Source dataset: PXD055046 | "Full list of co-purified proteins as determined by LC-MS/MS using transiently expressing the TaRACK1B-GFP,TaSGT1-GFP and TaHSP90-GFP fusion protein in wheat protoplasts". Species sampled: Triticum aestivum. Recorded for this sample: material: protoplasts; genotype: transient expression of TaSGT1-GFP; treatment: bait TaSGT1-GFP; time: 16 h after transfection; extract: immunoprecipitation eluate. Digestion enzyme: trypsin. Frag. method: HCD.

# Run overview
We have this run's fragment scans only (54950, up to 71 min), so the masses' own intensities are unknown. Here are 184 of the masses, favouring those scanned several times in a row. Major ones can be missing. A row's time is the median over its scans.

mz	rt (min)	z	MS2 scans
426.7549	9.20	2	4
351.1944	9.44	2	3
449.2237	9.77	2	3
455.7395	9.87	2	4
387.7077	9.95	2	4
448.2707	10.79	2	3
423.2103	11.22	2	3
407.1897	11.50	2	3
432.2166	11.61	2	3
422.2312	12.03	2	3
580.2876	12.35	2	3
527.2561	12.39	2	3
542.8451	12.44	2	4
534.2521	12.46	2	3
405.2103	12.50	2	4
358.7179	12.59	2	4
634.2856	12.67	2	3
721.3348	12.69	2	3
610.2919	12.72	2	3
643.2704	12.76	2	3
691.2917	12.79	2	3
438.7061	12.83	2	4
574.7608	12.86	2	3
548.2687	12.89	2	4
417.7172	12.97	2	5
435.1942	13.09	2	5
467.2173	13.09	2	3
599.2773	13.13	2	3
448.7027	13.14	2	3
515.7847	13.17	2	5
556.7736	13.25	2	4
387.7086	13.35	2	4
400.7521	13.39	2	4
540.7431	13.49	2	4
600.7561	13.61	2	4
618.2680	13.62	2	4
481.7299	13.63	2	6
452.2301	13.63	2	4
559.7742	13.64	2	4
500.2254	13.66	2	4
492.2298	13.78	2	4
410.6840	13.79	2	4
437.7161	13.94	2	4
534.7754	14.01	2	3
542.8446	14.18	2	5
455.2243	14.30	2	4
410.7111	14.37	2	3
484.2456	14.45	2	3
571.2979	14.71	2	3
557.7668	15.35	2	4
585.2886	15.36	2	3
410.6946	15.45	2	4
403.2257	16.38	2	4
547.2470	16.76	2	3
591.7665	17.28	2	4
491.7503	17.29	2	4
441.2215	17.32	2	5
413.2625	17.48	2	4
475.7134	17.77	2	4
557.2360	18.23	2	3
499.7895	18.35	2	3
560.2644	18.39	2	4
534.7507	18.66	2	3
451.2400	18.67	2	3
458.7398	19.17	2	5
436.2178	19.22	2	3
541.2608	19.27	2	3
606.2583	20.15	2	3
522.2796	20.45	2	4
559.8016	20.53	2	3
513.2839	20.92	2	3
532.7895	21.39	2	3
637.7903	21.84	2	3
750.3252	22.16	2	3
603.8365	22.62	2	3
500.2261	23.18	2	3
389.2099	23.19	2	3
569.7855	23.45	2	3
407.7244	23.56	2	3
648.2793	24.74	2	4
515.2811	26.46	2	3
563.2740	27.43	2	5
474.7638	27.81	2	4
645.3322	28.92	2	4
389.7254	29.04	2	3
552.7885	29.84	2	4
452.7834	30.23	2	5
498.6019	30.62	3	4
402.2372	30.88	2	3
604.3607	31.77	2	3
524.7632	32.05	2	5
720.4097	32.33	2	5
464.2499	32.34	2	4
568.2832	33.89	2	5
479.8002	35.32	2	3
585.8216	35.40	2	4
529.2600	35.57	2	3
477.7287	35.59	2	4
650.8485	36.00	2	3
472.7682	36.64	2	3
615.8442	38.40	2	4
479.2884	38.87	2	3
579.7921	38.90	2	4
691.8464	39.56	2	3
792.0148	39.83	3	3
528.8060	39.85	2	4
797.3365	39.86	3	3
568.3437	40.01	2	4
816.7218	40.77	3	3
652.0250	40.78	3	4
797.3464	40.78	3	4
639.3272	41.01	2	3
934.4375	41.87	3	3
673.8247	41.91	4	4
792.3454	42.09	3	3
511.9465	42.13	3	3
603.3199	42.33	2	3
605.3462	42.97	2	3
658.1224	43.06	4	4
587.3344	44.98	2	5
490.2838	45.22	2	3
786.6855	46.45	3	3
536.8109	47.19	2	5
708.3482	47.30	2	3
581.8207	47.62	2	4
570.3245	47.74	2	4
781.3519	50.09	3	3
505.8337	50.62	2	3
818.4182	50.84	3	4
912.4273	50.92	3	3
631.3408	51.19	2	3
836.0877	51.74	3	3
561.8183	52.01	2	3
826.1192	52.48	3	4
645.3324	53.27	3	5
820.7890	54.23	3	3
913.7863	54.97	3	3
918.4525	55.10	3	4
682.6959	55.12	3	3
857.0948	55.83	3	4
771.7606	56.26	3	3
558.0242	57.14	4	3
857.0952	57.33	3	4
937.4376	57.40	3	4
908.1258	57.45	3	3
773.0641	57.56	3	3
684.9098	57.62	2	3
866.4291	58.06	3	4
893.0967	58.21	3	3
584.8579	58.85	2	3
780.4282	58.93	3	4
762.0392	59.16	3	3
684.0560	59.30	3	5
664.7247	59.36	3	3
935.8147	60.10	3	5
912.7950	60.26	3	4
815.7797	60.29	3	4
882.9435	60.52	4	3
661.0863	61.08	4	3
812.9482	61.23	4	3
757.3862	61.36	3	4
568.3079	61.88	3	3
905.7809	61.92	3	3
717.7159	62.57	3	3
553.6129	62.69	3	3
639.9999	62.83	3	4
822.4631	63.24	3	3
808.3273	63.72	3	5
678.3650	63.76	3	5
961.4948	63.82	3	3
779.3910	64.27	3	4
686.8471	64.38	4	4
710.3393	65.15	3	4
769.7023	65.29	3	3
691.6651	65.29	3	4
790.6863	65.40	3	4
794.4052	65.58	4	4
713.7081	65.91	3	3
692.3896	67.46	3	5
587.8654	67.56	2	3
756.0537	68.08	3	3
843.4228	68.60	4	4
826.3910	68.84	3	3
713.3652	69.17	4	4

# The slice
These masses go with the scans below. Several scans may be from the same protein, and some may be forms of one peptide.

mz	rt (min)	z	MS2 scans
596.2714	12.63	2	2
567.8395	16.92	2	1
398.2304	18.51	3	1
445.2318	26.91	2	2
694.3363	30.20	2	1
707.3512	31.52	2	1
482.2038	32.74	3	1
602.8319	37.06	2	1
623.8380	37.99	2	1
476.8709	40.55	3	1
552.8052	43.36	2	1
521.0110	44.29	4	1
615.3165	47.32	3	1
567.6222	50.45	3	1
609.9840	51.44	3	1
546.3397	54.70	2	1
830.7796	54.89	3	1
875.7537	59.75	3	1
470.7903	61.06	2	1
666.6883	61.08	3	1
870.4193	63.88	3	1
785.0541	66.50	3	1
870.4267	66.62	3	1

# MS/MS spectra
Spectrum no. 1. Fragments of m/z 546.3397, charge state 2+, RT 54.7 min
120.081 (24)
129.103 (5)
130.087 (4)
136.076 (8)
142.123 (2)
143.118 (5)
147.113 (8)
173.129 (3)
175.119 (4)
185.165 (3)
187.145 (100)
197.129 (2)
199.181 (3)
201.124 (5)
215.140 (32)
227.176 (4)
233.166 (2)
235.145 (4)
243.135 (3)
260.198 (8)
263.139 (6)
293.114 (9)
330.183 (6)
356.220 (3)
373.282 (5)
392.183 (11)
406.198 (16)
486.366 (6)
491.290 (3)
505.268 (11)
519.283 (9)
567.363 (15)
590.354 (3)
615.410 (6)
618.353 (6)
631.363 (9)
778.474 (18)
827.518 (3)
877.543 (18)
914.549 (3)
What each peak is:
y1-H2O: 129.103
y1-NH3: 130.087
Y immonium: 136.076
y1: 147.113
a2: 187.145
b2-H2O: 197.129
internal LL-CO: 199.181
b2: 215.140
internal LL: 227.176
internal VY-CO: 235.145
internal EL: 243.135
y2: 260.198
internal VY: 263.139
internal YE: 293.114
internal ELL: 356.220
y3: 373.282
internal VYE: 392.183
internal YEL: 406.198
y4: 486.366
internal LVYE: 505.268
internal YELL: 519.283
y5: 615.410
y6: 778.474
y7: 877.543
Assignment: TLVYELLIK (near certain)
Source protein: a variant or close relative of glutathione transferase (CFC21_049672, A0A9R1G4A2)

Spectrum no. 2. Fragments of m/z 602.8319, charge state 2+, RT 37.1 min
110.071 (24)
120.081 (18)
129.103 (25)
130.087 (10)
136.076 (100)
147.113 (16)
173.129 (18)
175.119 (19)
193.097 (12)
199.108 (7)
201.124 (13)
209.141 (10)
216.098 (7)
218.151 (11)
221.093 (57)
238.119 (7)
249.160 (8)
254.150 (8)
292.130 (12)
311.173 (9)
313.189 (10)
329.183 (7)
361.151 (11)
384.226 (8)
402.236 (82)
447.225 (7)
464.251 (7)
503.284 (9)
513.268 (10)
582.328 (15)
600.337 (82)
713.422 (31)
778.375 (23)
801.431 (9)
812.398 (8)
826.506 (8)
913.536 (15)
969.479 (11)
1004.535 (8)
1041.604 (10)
What each peak is:
y1-H2O: 129.103
y1-NH3: 130.087
Y immonium: 136.076
y1: 147.113
a2: 193.097
internal PT: 199.108
y2-NH3: 201.124
internal GAS: 216.098
y2: 218.151
b2: 221.093
b3: 292.130
internal GASL: 329.183
b4-H2O: 361.151
y4-H2O: 384.226
y4: 402.236
y5: 503.284
y6-H2O: 582.328
y6: 600.337
y7: 713.422
y8: 826.506
y9: 913.536
y11: 1041.604
Assignment: YGASLLPTPSAK (near certain)
Source protein: a variant or close relative of glutathione transferase (CFC21_049672, A0A9R1G4A2)

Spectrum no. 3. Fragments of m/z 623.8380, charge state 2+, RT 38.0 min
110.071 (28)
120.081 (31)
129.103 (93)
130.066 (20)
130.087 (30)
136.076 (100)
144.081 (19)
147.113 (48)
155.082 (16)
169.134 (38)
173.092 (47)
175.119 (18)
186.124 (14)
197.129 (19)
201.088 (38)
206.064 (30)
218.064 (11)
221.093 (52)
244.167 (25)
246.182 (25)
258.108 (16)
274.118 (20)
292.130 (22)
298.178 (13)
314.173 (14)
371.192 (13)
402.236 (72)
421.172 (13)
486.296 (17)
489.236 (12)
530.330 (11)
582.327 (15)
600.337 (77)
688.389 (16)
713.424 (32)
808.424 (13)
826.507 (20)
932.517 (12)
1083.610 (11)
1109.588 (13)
What each peak is:
y1-H2O: 129.103
y1-NH3: 130.087
Y immonium: 136.076
y1: 147.113
internal AE-CO: 173.092
internal AE: 201.088
b2: 221.093
internal GAE: 258.108
b3-H2O: 274.118
b3: 292.130
internal AEL: 314.173
internal GAEL: 371.192
y4: 402.236
b4: 421.172
y6-H2O: 582.327
y6: 600.337
y7: 713.424
y8: 826.507
y11: 1083.610
Assignment: YGAELLPTPSAK (near certain)
Source protein: glutathione transferase (CFC21_049672, A0A9R1G4A2)

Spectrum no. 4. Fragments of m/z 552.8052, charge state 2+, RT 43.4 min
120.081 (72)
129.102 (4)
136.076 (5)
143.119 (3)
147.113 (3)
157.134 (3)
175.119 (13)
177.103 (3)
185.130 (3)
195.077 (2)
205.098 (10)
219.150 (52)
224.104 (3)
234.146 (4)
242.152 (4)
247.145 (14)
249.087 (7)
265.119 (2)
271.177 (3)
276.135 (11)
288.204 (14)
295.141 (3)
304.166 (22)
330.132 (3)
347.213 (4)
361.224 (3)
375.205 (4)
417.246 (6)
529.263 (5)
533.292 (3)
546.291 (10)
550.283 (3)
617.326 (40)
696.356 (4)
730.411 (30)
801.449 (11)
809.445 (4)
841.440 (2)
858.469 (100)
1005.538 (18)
What each peak is:
F immonium: 120.081
internal AI-CO: 157.134
y1: 175.119
internal FG-CO: 177.103
internal AI: 185.130
internal FG: 205.098
a2: 219.150
internal GAI: 242.152
b2: 247.145
y2-NH3: 271.177
internal FGA: 276.135
y2: 288.204
b3: 304.166
internal AEE: 330.132
b4: 375.205
y3: 417.246
y4-NH3: 529.263
y4: 546.291
y5: 617.326
y6: 730.411
y7: 801.449
y8-NH3: 841.440
y8: 858.469
y9: 1005.538
Assignment: VFGAIAEELR (near certain)
Source protein: Large ribosomal subunit protein uL14c (rpl14, Q95H51)

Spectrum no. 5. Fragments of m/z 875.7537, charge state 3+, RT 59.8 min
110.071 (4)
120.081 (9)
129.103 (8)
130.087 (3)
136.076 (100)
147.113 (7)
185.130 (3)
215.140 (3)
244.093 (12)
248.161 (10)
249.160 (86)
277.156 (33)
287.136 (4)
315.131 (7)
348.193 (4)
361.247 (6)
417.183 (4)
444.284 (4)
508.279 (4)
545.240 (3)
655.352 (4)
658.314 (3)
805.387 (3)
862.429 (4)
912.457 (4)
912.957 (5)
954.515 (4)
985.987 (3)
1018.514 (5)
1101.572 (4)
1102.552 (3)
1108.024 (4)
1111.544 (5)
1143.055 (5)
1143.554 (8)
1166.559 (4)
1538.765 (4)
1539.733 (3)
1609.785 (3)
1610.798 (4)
What each peak is:
H immonium: 110.071
F immonium: 120.081
y1-H2O: 129.103
y1-NH3: 130.087
Y immonium: 136.076
y1: 147.113
internal LA: 185.130
internal TL: 215.140
internal AGD: 244.093
y2: 248.161
a2: 249.160
b2: 277.156
internal AGDA: 315.131
b3: 348.193
y3: 361.247
y4-CH4SO: 444.284
y4: 508.279
y5: 655.352
y9-CH4SO: 1101.572
Assignment: YLAGDAFTLADANHM[Oxidation]SYLFM[Oxidation]LTK (very likely)
Source protein: glutathione transferase (CFC21_049672, A0A9R1G4A2)

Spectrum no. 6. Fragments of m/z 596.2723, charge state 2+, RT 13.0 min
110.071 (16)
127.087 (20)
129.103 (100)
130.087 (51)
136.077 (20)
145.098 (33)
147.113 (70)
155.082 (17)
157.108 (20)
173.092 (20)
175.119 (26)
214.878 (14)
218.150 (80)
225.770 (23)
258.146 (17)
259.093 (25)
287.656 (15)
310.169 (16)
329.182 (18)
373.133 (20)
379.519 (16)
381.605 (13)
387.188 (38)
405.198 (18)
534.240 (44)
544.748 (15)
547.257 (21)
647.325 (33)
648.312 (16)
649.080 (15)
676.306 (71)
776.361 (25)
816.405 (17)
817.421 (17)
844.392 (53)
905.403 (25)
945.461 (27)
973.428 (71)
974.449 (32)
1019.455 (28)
What each peak is:
y1-H2O: 129.103
y1-NH3: 130.087
a2: 145.098
y1: 147.113
b2-H2O: 155.082
b2: 173.092
y2-H2O: 258.146
internal NEE: 373.133
y3-H2O: 387.188
y3: 405.198
y4: 534.240
y5: 647.325
y6: 776.361
y7: 905.403
y8: 1019.455
Assignment: ATNEEIEEEK (near certain)
Source protein: Ribosome-recycling factor, chloroplastic (CAMPLR22A2D_LOCUS1885, A0A9R1ERY6)

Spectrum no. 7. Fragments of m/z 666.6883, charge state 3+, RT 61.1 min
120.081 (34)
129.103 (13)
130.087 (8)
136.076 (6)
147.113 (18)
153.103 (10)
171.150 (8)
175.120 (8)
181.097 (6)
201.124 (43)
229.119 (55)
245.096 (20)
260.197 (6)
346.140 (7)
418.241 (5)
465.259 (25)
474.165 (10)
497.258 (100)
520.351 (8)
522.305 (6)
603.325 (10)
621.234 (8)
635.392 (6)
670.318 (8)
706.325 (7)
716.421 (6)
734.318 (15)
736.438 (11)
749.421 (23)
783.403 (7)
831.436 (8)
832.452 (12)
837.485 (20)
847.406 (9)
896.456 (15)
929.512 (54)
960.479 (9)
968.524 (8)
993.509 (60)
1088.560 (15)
What each peak is:
a2: 171.150
y1: 175.120
y4: 418.241
y6: 603.325
y8: 831.436
y9: 960.479
Assignment: VVDGEIALLQEDLNAATAR (very likely)
Source protein: Proton pump-interactor 1 (A0A3B6MQZ0)

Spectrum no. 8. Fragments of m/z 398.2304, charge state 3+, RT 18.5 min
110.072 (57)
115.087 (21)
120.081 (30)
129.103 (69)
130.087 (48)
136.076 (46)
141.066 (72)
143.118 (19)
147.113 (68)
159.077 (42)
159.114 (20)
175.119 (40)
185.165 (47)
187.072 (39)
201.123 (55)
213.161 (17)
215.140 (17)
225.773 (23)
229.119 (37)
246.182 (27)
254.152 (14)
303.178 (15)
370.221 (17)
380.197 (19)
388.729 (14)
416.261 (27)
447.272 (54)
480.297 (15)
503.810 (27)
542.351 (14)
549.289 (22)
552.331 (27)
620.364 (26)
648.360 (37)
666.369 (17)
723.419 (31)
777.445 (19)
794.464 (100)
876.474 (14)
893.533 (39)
What each peak is:
H immonium: 110.072
y1-H2O: 129.103
y1-NH3: 130.087
y1: 147.113
a2: 159.077
internal LV-CO: 185.165
b2: 187.072
internal DL-CO: 201.123
internal LV: 213.161
internal DL: 229.119
y2: 246.182
y7-H2O^2+: 388.729
y8^2+: 447.272
y4: 480.297
y9^2+: 503.810
y7-NH3: 777.445
y7: 794.464
y8: 893.533
Assignment: ADLVASRPHVK (near certain)
Source protein: glutathione transferase (CFC21_049672, A0A9R1G4A2)

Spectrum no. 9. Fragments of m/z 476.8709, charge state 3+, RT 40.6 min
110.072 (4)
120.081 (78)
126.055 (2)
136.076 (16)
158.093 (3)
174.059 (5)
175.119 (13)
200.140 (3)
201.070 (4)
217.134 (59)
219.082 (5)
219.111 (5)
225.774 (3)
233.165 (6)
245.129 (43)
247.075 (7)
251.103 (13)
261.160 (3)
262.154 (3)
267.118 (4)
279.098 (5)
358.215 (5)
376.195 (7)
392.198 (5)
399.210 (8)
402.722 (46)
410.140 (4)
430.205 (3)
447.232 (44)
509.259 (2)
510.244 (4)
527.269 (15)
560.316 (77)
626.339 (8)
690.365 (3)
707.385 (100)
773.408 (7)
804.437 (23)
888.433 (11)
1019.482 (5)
What each peak is:
H immonium: 110.072
F immonium: 120.081
Y immonium: 136.076
y1-NH3: 158.093
y1: 175.119
a2: 219.082
b2: 247.075
y3: 399.210
b3: 410.140
y4-H2O: 509.259
y8^2+: 510.244
y4: 527.269
y5: 626.339
y6: 773.408
y7: 888.433
y8: 1019.482
Assignment: MDYMDFVQSHR (near certain)
Apparently also in the isolation window: FPFLANSR, charge 2, m/z 476.25; its peaks: b2 245.129, y2 262.154, y3 376.195, b3 392.198, y4 447.232, y5 560.316, b6 690.365, y6 707.385, y7 804.437

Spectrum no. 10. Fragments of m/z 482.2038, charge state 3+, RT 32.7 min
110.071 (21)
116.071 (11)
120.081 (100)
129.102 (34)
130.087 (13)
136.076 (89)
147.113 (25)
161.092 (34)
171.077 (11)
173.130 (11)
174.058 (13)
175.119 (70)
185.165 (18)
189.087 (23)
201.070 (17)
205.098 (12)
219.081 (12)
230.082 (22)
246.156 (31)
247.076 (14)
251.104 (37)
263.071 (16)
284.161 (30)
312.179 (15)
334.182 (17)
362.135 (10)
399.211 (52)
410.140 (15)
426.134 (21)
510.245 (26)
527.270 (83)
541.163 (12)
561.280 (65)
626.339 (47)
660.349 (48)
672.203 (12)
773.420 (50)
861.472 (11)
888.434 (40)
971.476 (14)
Compared with scan 9, the neutral mass is about 16.00 Da heavier. The peaks in common include that scan's y1, y3, y4, y5, y7 and y8^2+. Shifted by that mass: that scan's b2 to 263.071, b3 to 426.134.
What each peak is:
H immonium: 110.071
F immonium: 120.081
Y immonium: 136.076
y1: 175.119
internal MD-CO: 219.081
internal MD: 247.076
b2: 263.071
y2: 312.179
b3-CH4SO: 362.135
y3: 399.211
internal DYM: 410.140
b3: 426.134
y8^2+: 510.245
y4: 527.270
y5: 626.339
b5: 672.203
y7: 888.434
Assignment: M[Oxidation]DYMDFVQSHR (very likely) or MDYM[Oxidation]DFVQSHR (long shot)
Too few site-determining ions to place the modification firmly.

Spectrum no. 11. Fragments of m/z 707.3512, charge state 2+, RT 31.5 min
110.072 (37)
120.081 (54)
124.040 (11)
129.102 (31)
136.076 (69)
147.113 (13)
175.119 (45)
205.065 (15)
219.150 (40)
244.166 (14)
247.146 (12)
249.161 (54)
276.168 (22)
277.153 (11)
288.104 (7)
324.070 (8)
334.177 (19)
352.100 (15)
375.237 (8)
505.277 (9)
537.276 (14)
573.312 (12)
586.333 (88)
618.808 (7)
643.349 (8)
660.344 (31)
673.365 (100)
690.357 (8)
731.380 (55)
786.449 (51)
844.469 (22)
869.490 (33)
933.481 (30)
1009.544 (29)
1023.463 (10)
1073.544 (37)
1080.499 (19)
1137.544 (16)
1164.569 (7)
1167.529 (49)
What each peak is:
Y immonium: 136.076
y1: 175.119
internal GM[Oxidation]: 205.065
a2: 249.161
y2: 276.168
b2: 277.153
b3: 334.177
internal GM[Oxidation]M[Oxidation]: 352.100
y3: 375.237
y5: 586.333
y6: 673.365
y7: 786.449
y8-CH4SO: 869.490
y8: 933.481
y10-CH4SO: 1073.544
y10: 1137.544
Assignment: LYGM[Oxidation]M[Oxidation]LSPNVTR (very likely)
Source protein: a variant or close relative of glutathione transferase (CFC21_049672, A0A9R1G4A2)

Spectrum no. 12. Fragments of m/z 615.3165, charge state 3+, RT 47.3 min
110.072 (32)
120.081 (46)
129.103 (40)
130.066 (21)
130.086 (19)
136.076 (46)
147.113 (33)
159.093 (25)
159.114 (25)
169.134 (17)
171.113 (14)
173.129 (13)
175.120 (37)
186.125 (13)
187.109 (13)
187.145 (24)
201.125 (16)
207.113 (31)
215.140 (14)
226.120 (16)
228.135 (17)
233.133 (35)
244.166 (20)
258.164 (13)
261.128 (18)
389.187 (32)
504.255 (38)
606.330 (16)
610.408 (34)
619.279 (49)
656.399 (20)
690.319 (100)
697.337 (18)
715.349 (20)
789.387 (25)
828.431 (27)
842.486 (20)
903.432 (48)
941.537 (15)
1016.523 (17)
What each peak is:
internal VA: 171.113
y1: 175.120
internal TL-CO: 187.145
internal TL: 215.140
internal QP: 226.120
internal LN: 228.135
a2: 233.133
b2: 261.128
b3: 389.187
y5: 504.255
y6: 619.279
y7: 690.319
b6-H2O: 697.337
b6: 715.349
y8: 789.387
b7: 828.431
y9: 903.432
y10: 1016.523
Assignment: M[Oxidation]IQPQTLLNVADNSGAR (near certain)
Source protein: Large ribosomal subunit protein uL14c (rpl14, Q95H51)

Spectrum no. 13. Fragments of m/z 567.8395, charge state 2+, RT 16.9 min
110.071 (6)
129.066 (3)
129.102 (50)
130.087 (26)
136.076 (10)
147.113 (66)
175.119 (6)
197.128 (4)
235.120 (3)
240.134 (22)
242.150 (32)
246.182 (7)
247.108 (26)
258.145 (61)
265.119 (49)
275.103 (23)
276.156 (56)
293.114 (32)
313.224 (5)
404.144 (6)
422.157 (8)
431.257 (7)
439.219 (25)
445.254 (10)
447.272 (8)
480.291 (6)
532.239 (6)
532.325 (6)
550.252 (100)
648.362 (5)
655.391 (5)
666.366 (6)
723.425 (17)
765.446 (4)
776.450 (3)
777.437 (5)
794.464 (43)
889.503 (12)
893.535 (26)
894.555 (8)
What each peak is:
H immonium: 110.071
b2: 129.066
y1-H2O: 129.102
y1-NH3: 130.087
y1: 147.113
internal VAS-H2O: 240.134
b3: 242.150
y2: 246.182
internal VAS: 258.145
b9^2+: 445.254
y8^2+: 447.272
y4: 480.291
y10^2+: 532.325
b7: 655.391
y6: 723.425
y7-H2O: 776.450
y7-NH3: 777.437
y7: 794.464
b9: 889.503
y8: 893.535
Assignment: AGLVASRPHVK (near certain)
Source protein: a variant or close relative of glutathione transferase (CFC21_049672, A0A9R1G4A2)

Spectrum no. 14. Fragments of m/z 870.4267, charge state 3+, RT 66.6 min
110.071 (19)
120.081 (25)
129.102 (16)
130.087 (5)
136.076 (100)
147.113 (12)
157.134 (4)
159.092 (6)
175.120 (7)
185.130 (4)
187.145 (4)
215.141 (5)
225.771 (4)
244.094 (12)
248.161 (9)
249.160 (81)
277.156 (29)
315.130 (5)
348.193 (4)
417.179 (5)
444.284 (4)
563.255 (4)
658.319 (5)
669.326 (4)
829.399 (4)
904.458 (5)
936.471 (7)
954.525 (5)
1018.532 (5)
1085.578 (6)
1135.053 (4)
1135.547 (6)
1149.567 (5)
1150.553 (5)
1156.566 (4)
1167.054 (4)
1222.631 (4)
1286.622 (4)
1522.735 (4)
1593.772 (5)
Compared with scan 5, the neutral mass is about 15.98 Da lighter. Recurring here: scan 5's b2, b3, y1 and y2.
What each peak is:
H immonium: 110.071
F immonium: 120.081
y1-H2O: 129.102
y1-NH3: 130.087
Y immonium: 136.076
y1: 147.113
internal LA-CO: 157.134
internal LA: 185.130
internal TL-CO: 187.145
internal TL: 215.141
internal AGD: 244.094
y2: 248.161
a2: 249.160
b2: 277.156
internal AGDA: 315.130
b3: 348.193
y4-CH4SO: 444.284
y14^2+: 829.399
y8: 1018.532
y9-CH4SO: 1085.578
y21-CH4SO^2+: 1135.053
y21-CH4SO^2+ isotope: 1135.547
y9: 1149.567
y21^2+: 1167.054
y10-CH4SO: 1222.631
y10: 1286.622
y13-CH4SO: 1522.735
y14-CH4SO: 1593.772
Assignment: YLAGDAFTLADANHMSYLFM[Oxidation]LTK (very likely)
Source protein: glutathione transferase (CFC21_049672, A0A9R1G4A2)

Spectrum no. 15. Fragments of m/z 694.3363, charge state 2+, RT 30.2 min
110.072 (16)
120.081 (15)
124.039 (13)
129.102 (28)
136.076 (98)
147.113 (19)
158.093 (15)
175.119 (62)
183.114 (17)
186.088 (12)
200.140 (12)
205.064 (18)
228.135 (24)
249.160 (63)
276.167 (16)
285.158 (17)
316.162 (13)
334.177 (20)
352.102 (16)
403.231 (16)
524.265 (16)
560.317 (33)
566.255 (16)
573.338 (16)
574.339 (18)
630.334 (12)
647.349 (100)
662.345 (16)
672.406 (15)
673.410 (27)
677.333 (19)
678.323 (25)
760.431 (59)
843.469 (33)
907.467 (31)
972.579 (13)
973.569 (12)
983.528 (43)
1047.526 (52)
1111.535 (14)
What each peak is:
Y immonium: 136.076
y1-NH3: 158.093
y1: 175.119
internal AN: 186.088
internal GM[Oxidation]: 205.064
a2: 249.160
y2: 276.167
internal ANV: 285.158
b3-H2O: 316.162
b3: 334.177
internal GM[Oxidation]M[Oxidation]: 352.102
y5: 560.317
y6: 647.349
precursor-CH4SO^2+: 662.345
b6-CH4SO: 677.333
y7: 760.431
y8-CH4SO: 843.469
y8: 907.467
y10-CH4SO: 1047.526
y10: 1111.535
Assignment: LYGM[Oxidation]M[Oxidation]LSANVTR (near certain)
Source protein: glutathione transferase (CFC21_049672, A0A9R1G4A2)

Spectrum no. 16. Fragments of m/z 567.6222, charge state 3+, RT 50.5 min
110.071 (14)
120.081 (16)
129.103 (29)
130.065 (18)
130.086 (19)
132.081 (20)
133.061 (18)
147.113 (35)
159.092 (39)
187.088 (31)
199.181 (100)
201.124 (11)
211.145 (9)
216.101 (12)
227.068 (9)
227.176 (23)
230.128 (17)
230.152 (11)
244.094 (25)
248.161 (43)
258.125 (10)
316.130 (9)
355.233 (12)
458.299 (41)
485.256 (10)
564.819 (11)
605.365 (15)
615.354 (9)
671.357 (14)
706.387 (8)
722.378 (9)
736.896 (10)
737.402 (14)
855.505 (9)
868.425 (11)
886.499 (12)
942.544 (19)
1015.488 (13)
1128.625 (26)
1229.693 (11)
What each peak is:
y1-H2O: 129.103
y1-NH3: 130.086
y1: 147.113
W immonium: 159.092
y2-NH3: 201.124
a2: 230.128
b2: 258.125
y10^2+: 564.819
y12^2+: 722.378
y8: 886.499
y10: 1128.625
Assignment: AWWEEISARPAWAK (very likely)
Source protein: glutathione transferase (CFC21_049672, A0A9R1G4A2)

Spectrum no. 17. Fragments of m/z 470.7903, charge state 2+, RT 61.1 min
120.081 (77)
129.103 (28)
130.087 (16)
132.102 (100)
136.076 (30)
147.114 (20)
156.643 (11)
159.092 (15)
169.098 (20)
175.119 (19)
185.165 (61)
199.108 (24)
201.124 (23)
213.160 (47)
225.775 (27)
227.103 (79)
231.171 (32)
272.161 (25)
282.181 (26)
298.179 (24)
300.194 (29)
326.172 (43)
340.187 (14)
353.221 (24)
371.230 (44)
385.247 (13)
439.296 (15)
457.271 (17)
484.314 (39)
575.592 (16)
What each peak is:
y1: 132.102
a2: 185.165
b2: 213.160
y2: 231.171
internal SLA: 272.161
b3-H2O: 282.181
b3: 300.194
internal PEV: 326.172
internal VSLA: 371.230
y4: 457.271
b5: 484.314
Assignment: IVSLAPEVL (likely)
Source protein: Large ribosomal subunit protein uL14c (rpl14, Q95H51), if the peptide is right

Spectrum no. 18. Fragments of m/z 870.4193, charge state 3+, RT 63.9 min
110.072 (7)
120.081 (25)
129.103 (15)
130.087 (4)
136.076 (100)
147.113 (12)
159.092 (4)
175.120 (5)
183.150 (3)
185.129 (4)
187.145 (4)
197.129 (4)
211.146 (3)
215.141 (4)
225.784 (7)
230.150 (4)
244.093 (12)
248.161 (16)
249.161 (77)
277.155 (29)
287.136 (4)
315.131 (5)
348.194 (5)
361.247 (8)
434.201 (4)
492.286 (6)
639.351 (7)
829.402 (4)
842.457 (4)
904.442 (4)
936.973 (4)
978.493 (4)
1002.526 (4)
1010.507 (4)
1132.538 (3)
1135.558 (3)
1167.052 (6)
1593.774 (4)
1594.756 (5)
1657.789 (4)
Same precursor as scan 14, but 3 min earlier. A modification may sit on another residue here, which would move the fragments between the two sites. Shared peaks include that scan's b2, b3, y1, y2, y14^2+ and y21^2+.
What each peak is:
H immonium: 110.072
F immonium: 120.081
y1-H2O: 129.103
y1-NH3: 130.087
Y immonium: 136.076
y1: 147.113
internal LA: 185.129
internal TL-CO: 187.145
internal TL-H2O: 197.129
internal TL: 215.141
y2-H2O: 230.150
internal AGD: 244.093
y2: 248.161
a2: 249.161
b2: 277.155
internal AGDA: 315.131
b3: 348.194
y3: 361.247
y4: 492.286
y5: 639.351
y14^2+: 829.402
y8: 1002.526
y9-NH3: 1132.538
y21^2+: 1167.052
y14-CH4SO: 1593.774
y14: 1657.789
Assignment: YLAGDAFTLADANHM[Oxidation]SYLFMLTK (very likely)
Source protein: glutathione transferase (CFC21_049672, A0A9R1G4A2)

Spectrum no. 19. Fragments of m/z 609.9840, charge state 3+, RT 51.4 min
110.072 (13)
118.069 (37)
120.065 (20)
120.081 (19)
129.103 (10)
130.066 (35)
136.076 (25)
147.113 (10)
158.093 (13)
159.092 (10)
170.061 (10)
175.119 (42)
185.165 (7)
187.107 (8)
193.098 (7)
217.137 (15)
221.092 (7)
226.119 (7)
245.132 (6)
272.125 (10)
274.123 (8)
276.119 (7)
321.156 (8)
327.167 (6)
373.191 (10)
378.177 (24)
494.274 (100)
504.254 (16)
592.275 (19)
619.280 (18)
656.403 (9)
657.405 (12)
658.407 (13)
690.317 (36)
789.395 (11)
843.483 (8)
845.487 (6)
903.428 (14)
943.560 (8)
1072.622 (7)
Relative to scan 12, this peptide measures about 16.00 Da lighter. Shared peaks include scan 12's y1, y5, y6, y7 and y9. Shifted by that mass: scan 12's b2 to 245.132, b3 to 373.191.
What each peak is:
y1-NH3: 158.093
y1: 175.119
a2: 217.137
b2: 245.132
internal PQT: 327.167
b3: 373.191
y5: 504.254
y6: 619.280
y7: 690.317
y9: 903.428
Assignment: MIQPQTLLNVADNSGAR (near certain)
Source protein: Large ribosomal subunit protein uL14c (rpl14, Q95H51)

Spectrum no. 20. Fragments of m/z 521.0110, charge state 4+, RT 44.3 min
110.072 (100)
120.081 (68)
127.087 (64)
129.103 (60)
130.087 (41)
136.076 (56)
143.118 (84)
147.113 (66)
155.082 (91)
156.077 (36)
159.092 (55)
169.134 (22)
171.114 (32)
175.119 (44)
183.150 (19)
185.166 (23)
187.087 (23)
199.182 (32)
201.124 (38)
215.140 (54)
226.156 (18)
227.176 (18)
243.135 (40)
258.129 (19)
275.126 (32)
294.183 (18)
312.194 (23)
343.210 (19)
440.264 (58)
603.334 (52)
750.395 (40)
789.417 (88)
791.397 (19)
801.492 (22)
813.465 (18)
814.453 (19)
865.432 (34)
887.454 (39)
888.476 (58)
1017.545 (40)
What each peak is:
H immonium: 110.072
F immonium: 120.081
Y immonium: 136.076
W immonium: 159.092
y1: 175.119
a2: 215.140
b2: 243.135
y3: 343.210
y4: 440.264
y6: 750.395
y13^2+: 791.397
y7: 887.454
Assignment: LEAWLEVESHHFYPPAR (near certain)
Source protein: glutathione transferase (CFC21_049672, A0A9R1G4A2)

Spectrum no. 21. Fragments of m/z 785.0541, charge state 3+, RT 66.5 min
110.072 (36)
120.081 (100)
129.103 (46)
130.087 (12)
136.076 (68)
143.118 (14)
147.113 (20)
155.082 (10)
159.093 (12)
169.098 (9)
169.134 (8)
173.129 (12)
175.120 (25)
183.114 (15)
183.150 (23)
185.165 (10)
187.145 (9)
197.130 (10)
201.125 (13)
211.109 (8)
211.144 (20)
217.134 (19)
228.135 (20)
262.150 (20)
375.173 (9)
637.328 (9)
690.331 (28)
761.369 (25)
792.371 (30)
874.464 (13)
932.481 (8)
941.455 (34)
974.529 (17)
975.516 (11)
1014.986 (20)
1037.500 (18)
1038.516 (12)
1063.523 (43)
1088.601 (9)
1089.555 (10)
What each peak is:
F immonium: 120.081
y1: 175.120
b2-NH3: 211.109
b2: 228.135
y2: 262.150
y5: 637.328
y14^2+: 792.371
y17^2+: 941.455
y18^2+: 1014.986
y9: 1037.500
y19^2+: 1063.523
Assignment: LNPFGQIPALQDGDEVVFESR with a sodium ion in place of a proton (+21.982 Da); the site is not settled (toss-up)
Source protein: glutathione transferase (CFC21_049672, A0A9R1G4A2), if the peptide is right

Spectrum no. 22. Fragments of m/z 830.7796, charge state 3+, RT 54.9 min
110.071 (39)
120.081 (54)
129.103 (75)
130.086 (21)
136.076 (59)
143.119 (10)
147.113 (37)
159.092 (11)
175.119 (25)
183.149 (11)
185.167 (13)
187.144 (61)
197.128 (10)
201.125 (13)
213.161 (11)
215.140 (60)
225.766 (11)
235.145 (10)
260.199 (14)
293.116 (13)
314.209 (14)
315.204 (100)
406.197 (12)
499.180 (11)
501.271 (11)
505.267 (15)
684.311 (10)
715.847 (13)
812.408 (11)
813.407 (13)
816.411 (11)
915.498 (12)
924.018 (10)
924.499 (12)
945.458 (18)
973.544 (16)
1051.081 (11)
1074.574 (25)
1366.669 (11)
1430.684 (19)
What each peak is:
y1-H2O: 129.103
y1-NH3: 130.086
Y immonium: 136.076
y1: 147.113
a2: 187.144
b2-H2O: 197.128
b2: 215.140
b3: 314.209
internal YEL: 406.197
internal LVYE: 505.267
y14^2+: 715.847
y9: 945.458
y14: 1430.684
Assignment: TLVYELVIKPM[Oxidation]LGAPTDAAEVDK picked at isotope +1 (toss-up)
Source protein: glutathione transferase (CFC21_049672, A0A9R1G4A2), if the peptide is right

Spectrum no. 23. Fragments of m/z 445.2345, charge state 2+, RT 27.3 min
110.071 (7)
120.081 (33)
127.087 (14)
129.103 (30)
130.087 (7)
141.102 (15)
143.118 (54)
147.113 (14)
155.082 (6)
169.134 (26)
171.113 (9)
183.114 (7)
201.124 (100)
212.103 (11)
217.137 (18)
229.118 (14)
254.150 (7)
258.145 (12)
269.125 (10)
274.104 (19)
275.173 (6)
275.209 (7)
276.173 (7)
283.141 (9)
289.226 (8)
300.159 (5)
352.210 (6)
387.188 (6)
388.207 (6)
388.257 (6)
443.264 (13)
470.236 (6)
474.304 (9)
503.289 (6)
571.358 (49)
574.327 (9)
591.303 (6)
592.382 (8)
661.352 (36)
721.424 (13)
What each peak is:
y1-H2O: 129.103
y1-NH3: 130.087
y1: 147.113
a2: 201.124
b2: 229.118
y2-NH3: 258.145
internal SAD: 274.104
y2: 275.173
internal ADL: 300.159
b4: 387.188
y3: 388.257
y4: 503.289
y5: 574.327
y6: 661.352
Assignment: DLSADLQK (near certain)
Source protein: Ribosome-recycling factor, chloroplastic (CAMPLR22A2D_LOCUS1885, A0A9R1ERY6)

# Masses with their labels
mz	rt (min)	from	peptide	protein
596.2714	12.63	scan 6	ATNEEIEEEK	Ribosome-recycling factor, chloroplastic (A0A9R1ERY6)
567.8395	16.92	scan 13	AGLVASRPHVK	a variant or close relative of glutathione transferase (A0A9R1G4A2)
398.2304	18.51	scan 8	ADLVASRPHVK	glutathione transferase (A0A9R1G4A2)
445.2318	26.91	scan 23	DLSADLQK	Ribosome-recycling factor, chloroplastic (A0A9R1ERY6)
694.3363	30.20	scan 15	LYGM[Oxidation]M[Oxidation]LSANVTR	glutathione transferase (A0A9R1G4A2)
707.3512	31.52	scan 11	LYGM[Oxidation]M[Oxidation]LSPNVTR	a variant or close relative of glutathione transferase (A0A9R1G4A2)
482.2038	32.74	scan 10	M[Oxidation]DYMDFVQSHR (site uncertain)	-
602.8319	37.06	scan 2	YGASLLPTPSAK	a variant or close relative of glutathione transferase (A0A9R1G4A2)
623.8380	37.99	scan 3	YGAELLPTPSAK	glutathione transferase (A0A9R1G4A2)
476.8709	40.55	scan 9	MDYMDFVQSHR	-
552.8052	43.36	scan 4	VFGAIAEELR	rpl14
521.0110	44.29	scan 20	LEAWLEVESHHFYPPAR	glutathione transferase (A0A9R1G4A2)
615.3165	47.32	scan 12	M[Oxidation]IQPQTLLNVADNSGAR	rpl14
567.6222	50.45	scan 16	AWWEEISARPAWAK	glutathione transferase (A0A9R1G4A2)
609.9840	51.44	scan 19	MIQPQTLLNVADNSGAR	rpl14
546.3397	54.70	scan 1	TLVYELLIK	a variant or close relative of glutathione transferase (A0A9R1G4A2)
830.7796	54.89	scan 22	TLVYELVIKPM[Oxidation]LGAPTDAAEVDK picked at isotope +1 (uncertain)	glutathione transferase (A0A9R1G4A2), if the peptide is right
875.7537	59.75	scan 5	YLAGDAFTLADANHM[Oxidation]SYLFM[Oxidation]LTK	glutathione transferase (A0A9R1G4A2)
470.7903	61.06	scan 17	IVSLAPEVL (uncertain)	rpl14, if the peptide is right
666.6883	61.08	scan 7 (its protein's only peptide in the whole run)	VVDGEIALLQEDLNAATAR	Proton pump-interactor 1 (A0A3B6MQZ0) (rests on one peptide)
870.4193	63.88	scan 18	YLAGDAFTLADANHM[Oxidation]SYLFMLTK	glutathione transferase (A0A9R1G4A2)
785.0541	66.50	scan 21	LNPFGQIPALQDGDEVVFESR, carrying a sodium ion in place of a proton (+21.982 Da) at an undetermined site (only a guess)	glutathione transferase (A0A9R1G4A2), if the peptide is right
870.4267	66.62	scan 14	YLAGDAFTLADANHMSYLFM[Oxidation]LTK	glutathione transferase (A0A9R1G4A2)

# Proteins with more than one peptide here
- Scans 1, 2, 3, 5, 8, 11, 13, 14, 15, 16, 18 and 20: 10 peptides of glutathione transferase (CFC21_049672, A0A9R1G4A2) or of its close relatives. Scans 21 and 22 may belong here too.
- Scans 4, 12 and 19: 2 peptides of Large ribosomal subunit protein uL14c (rpl14, Q95H51). These scans cover residues 1-17 and 99-108 of its 123 residues. Scan 17 may belong here too.
- Scans 6 and 23: 2 peptides of Ribosome-recycling factor, chloroplastic (CAMPLR22A2D_LOCUS1885, A0A9R1ERY6). These scans cover residues 74-83 and 236-243 of its 266 residues.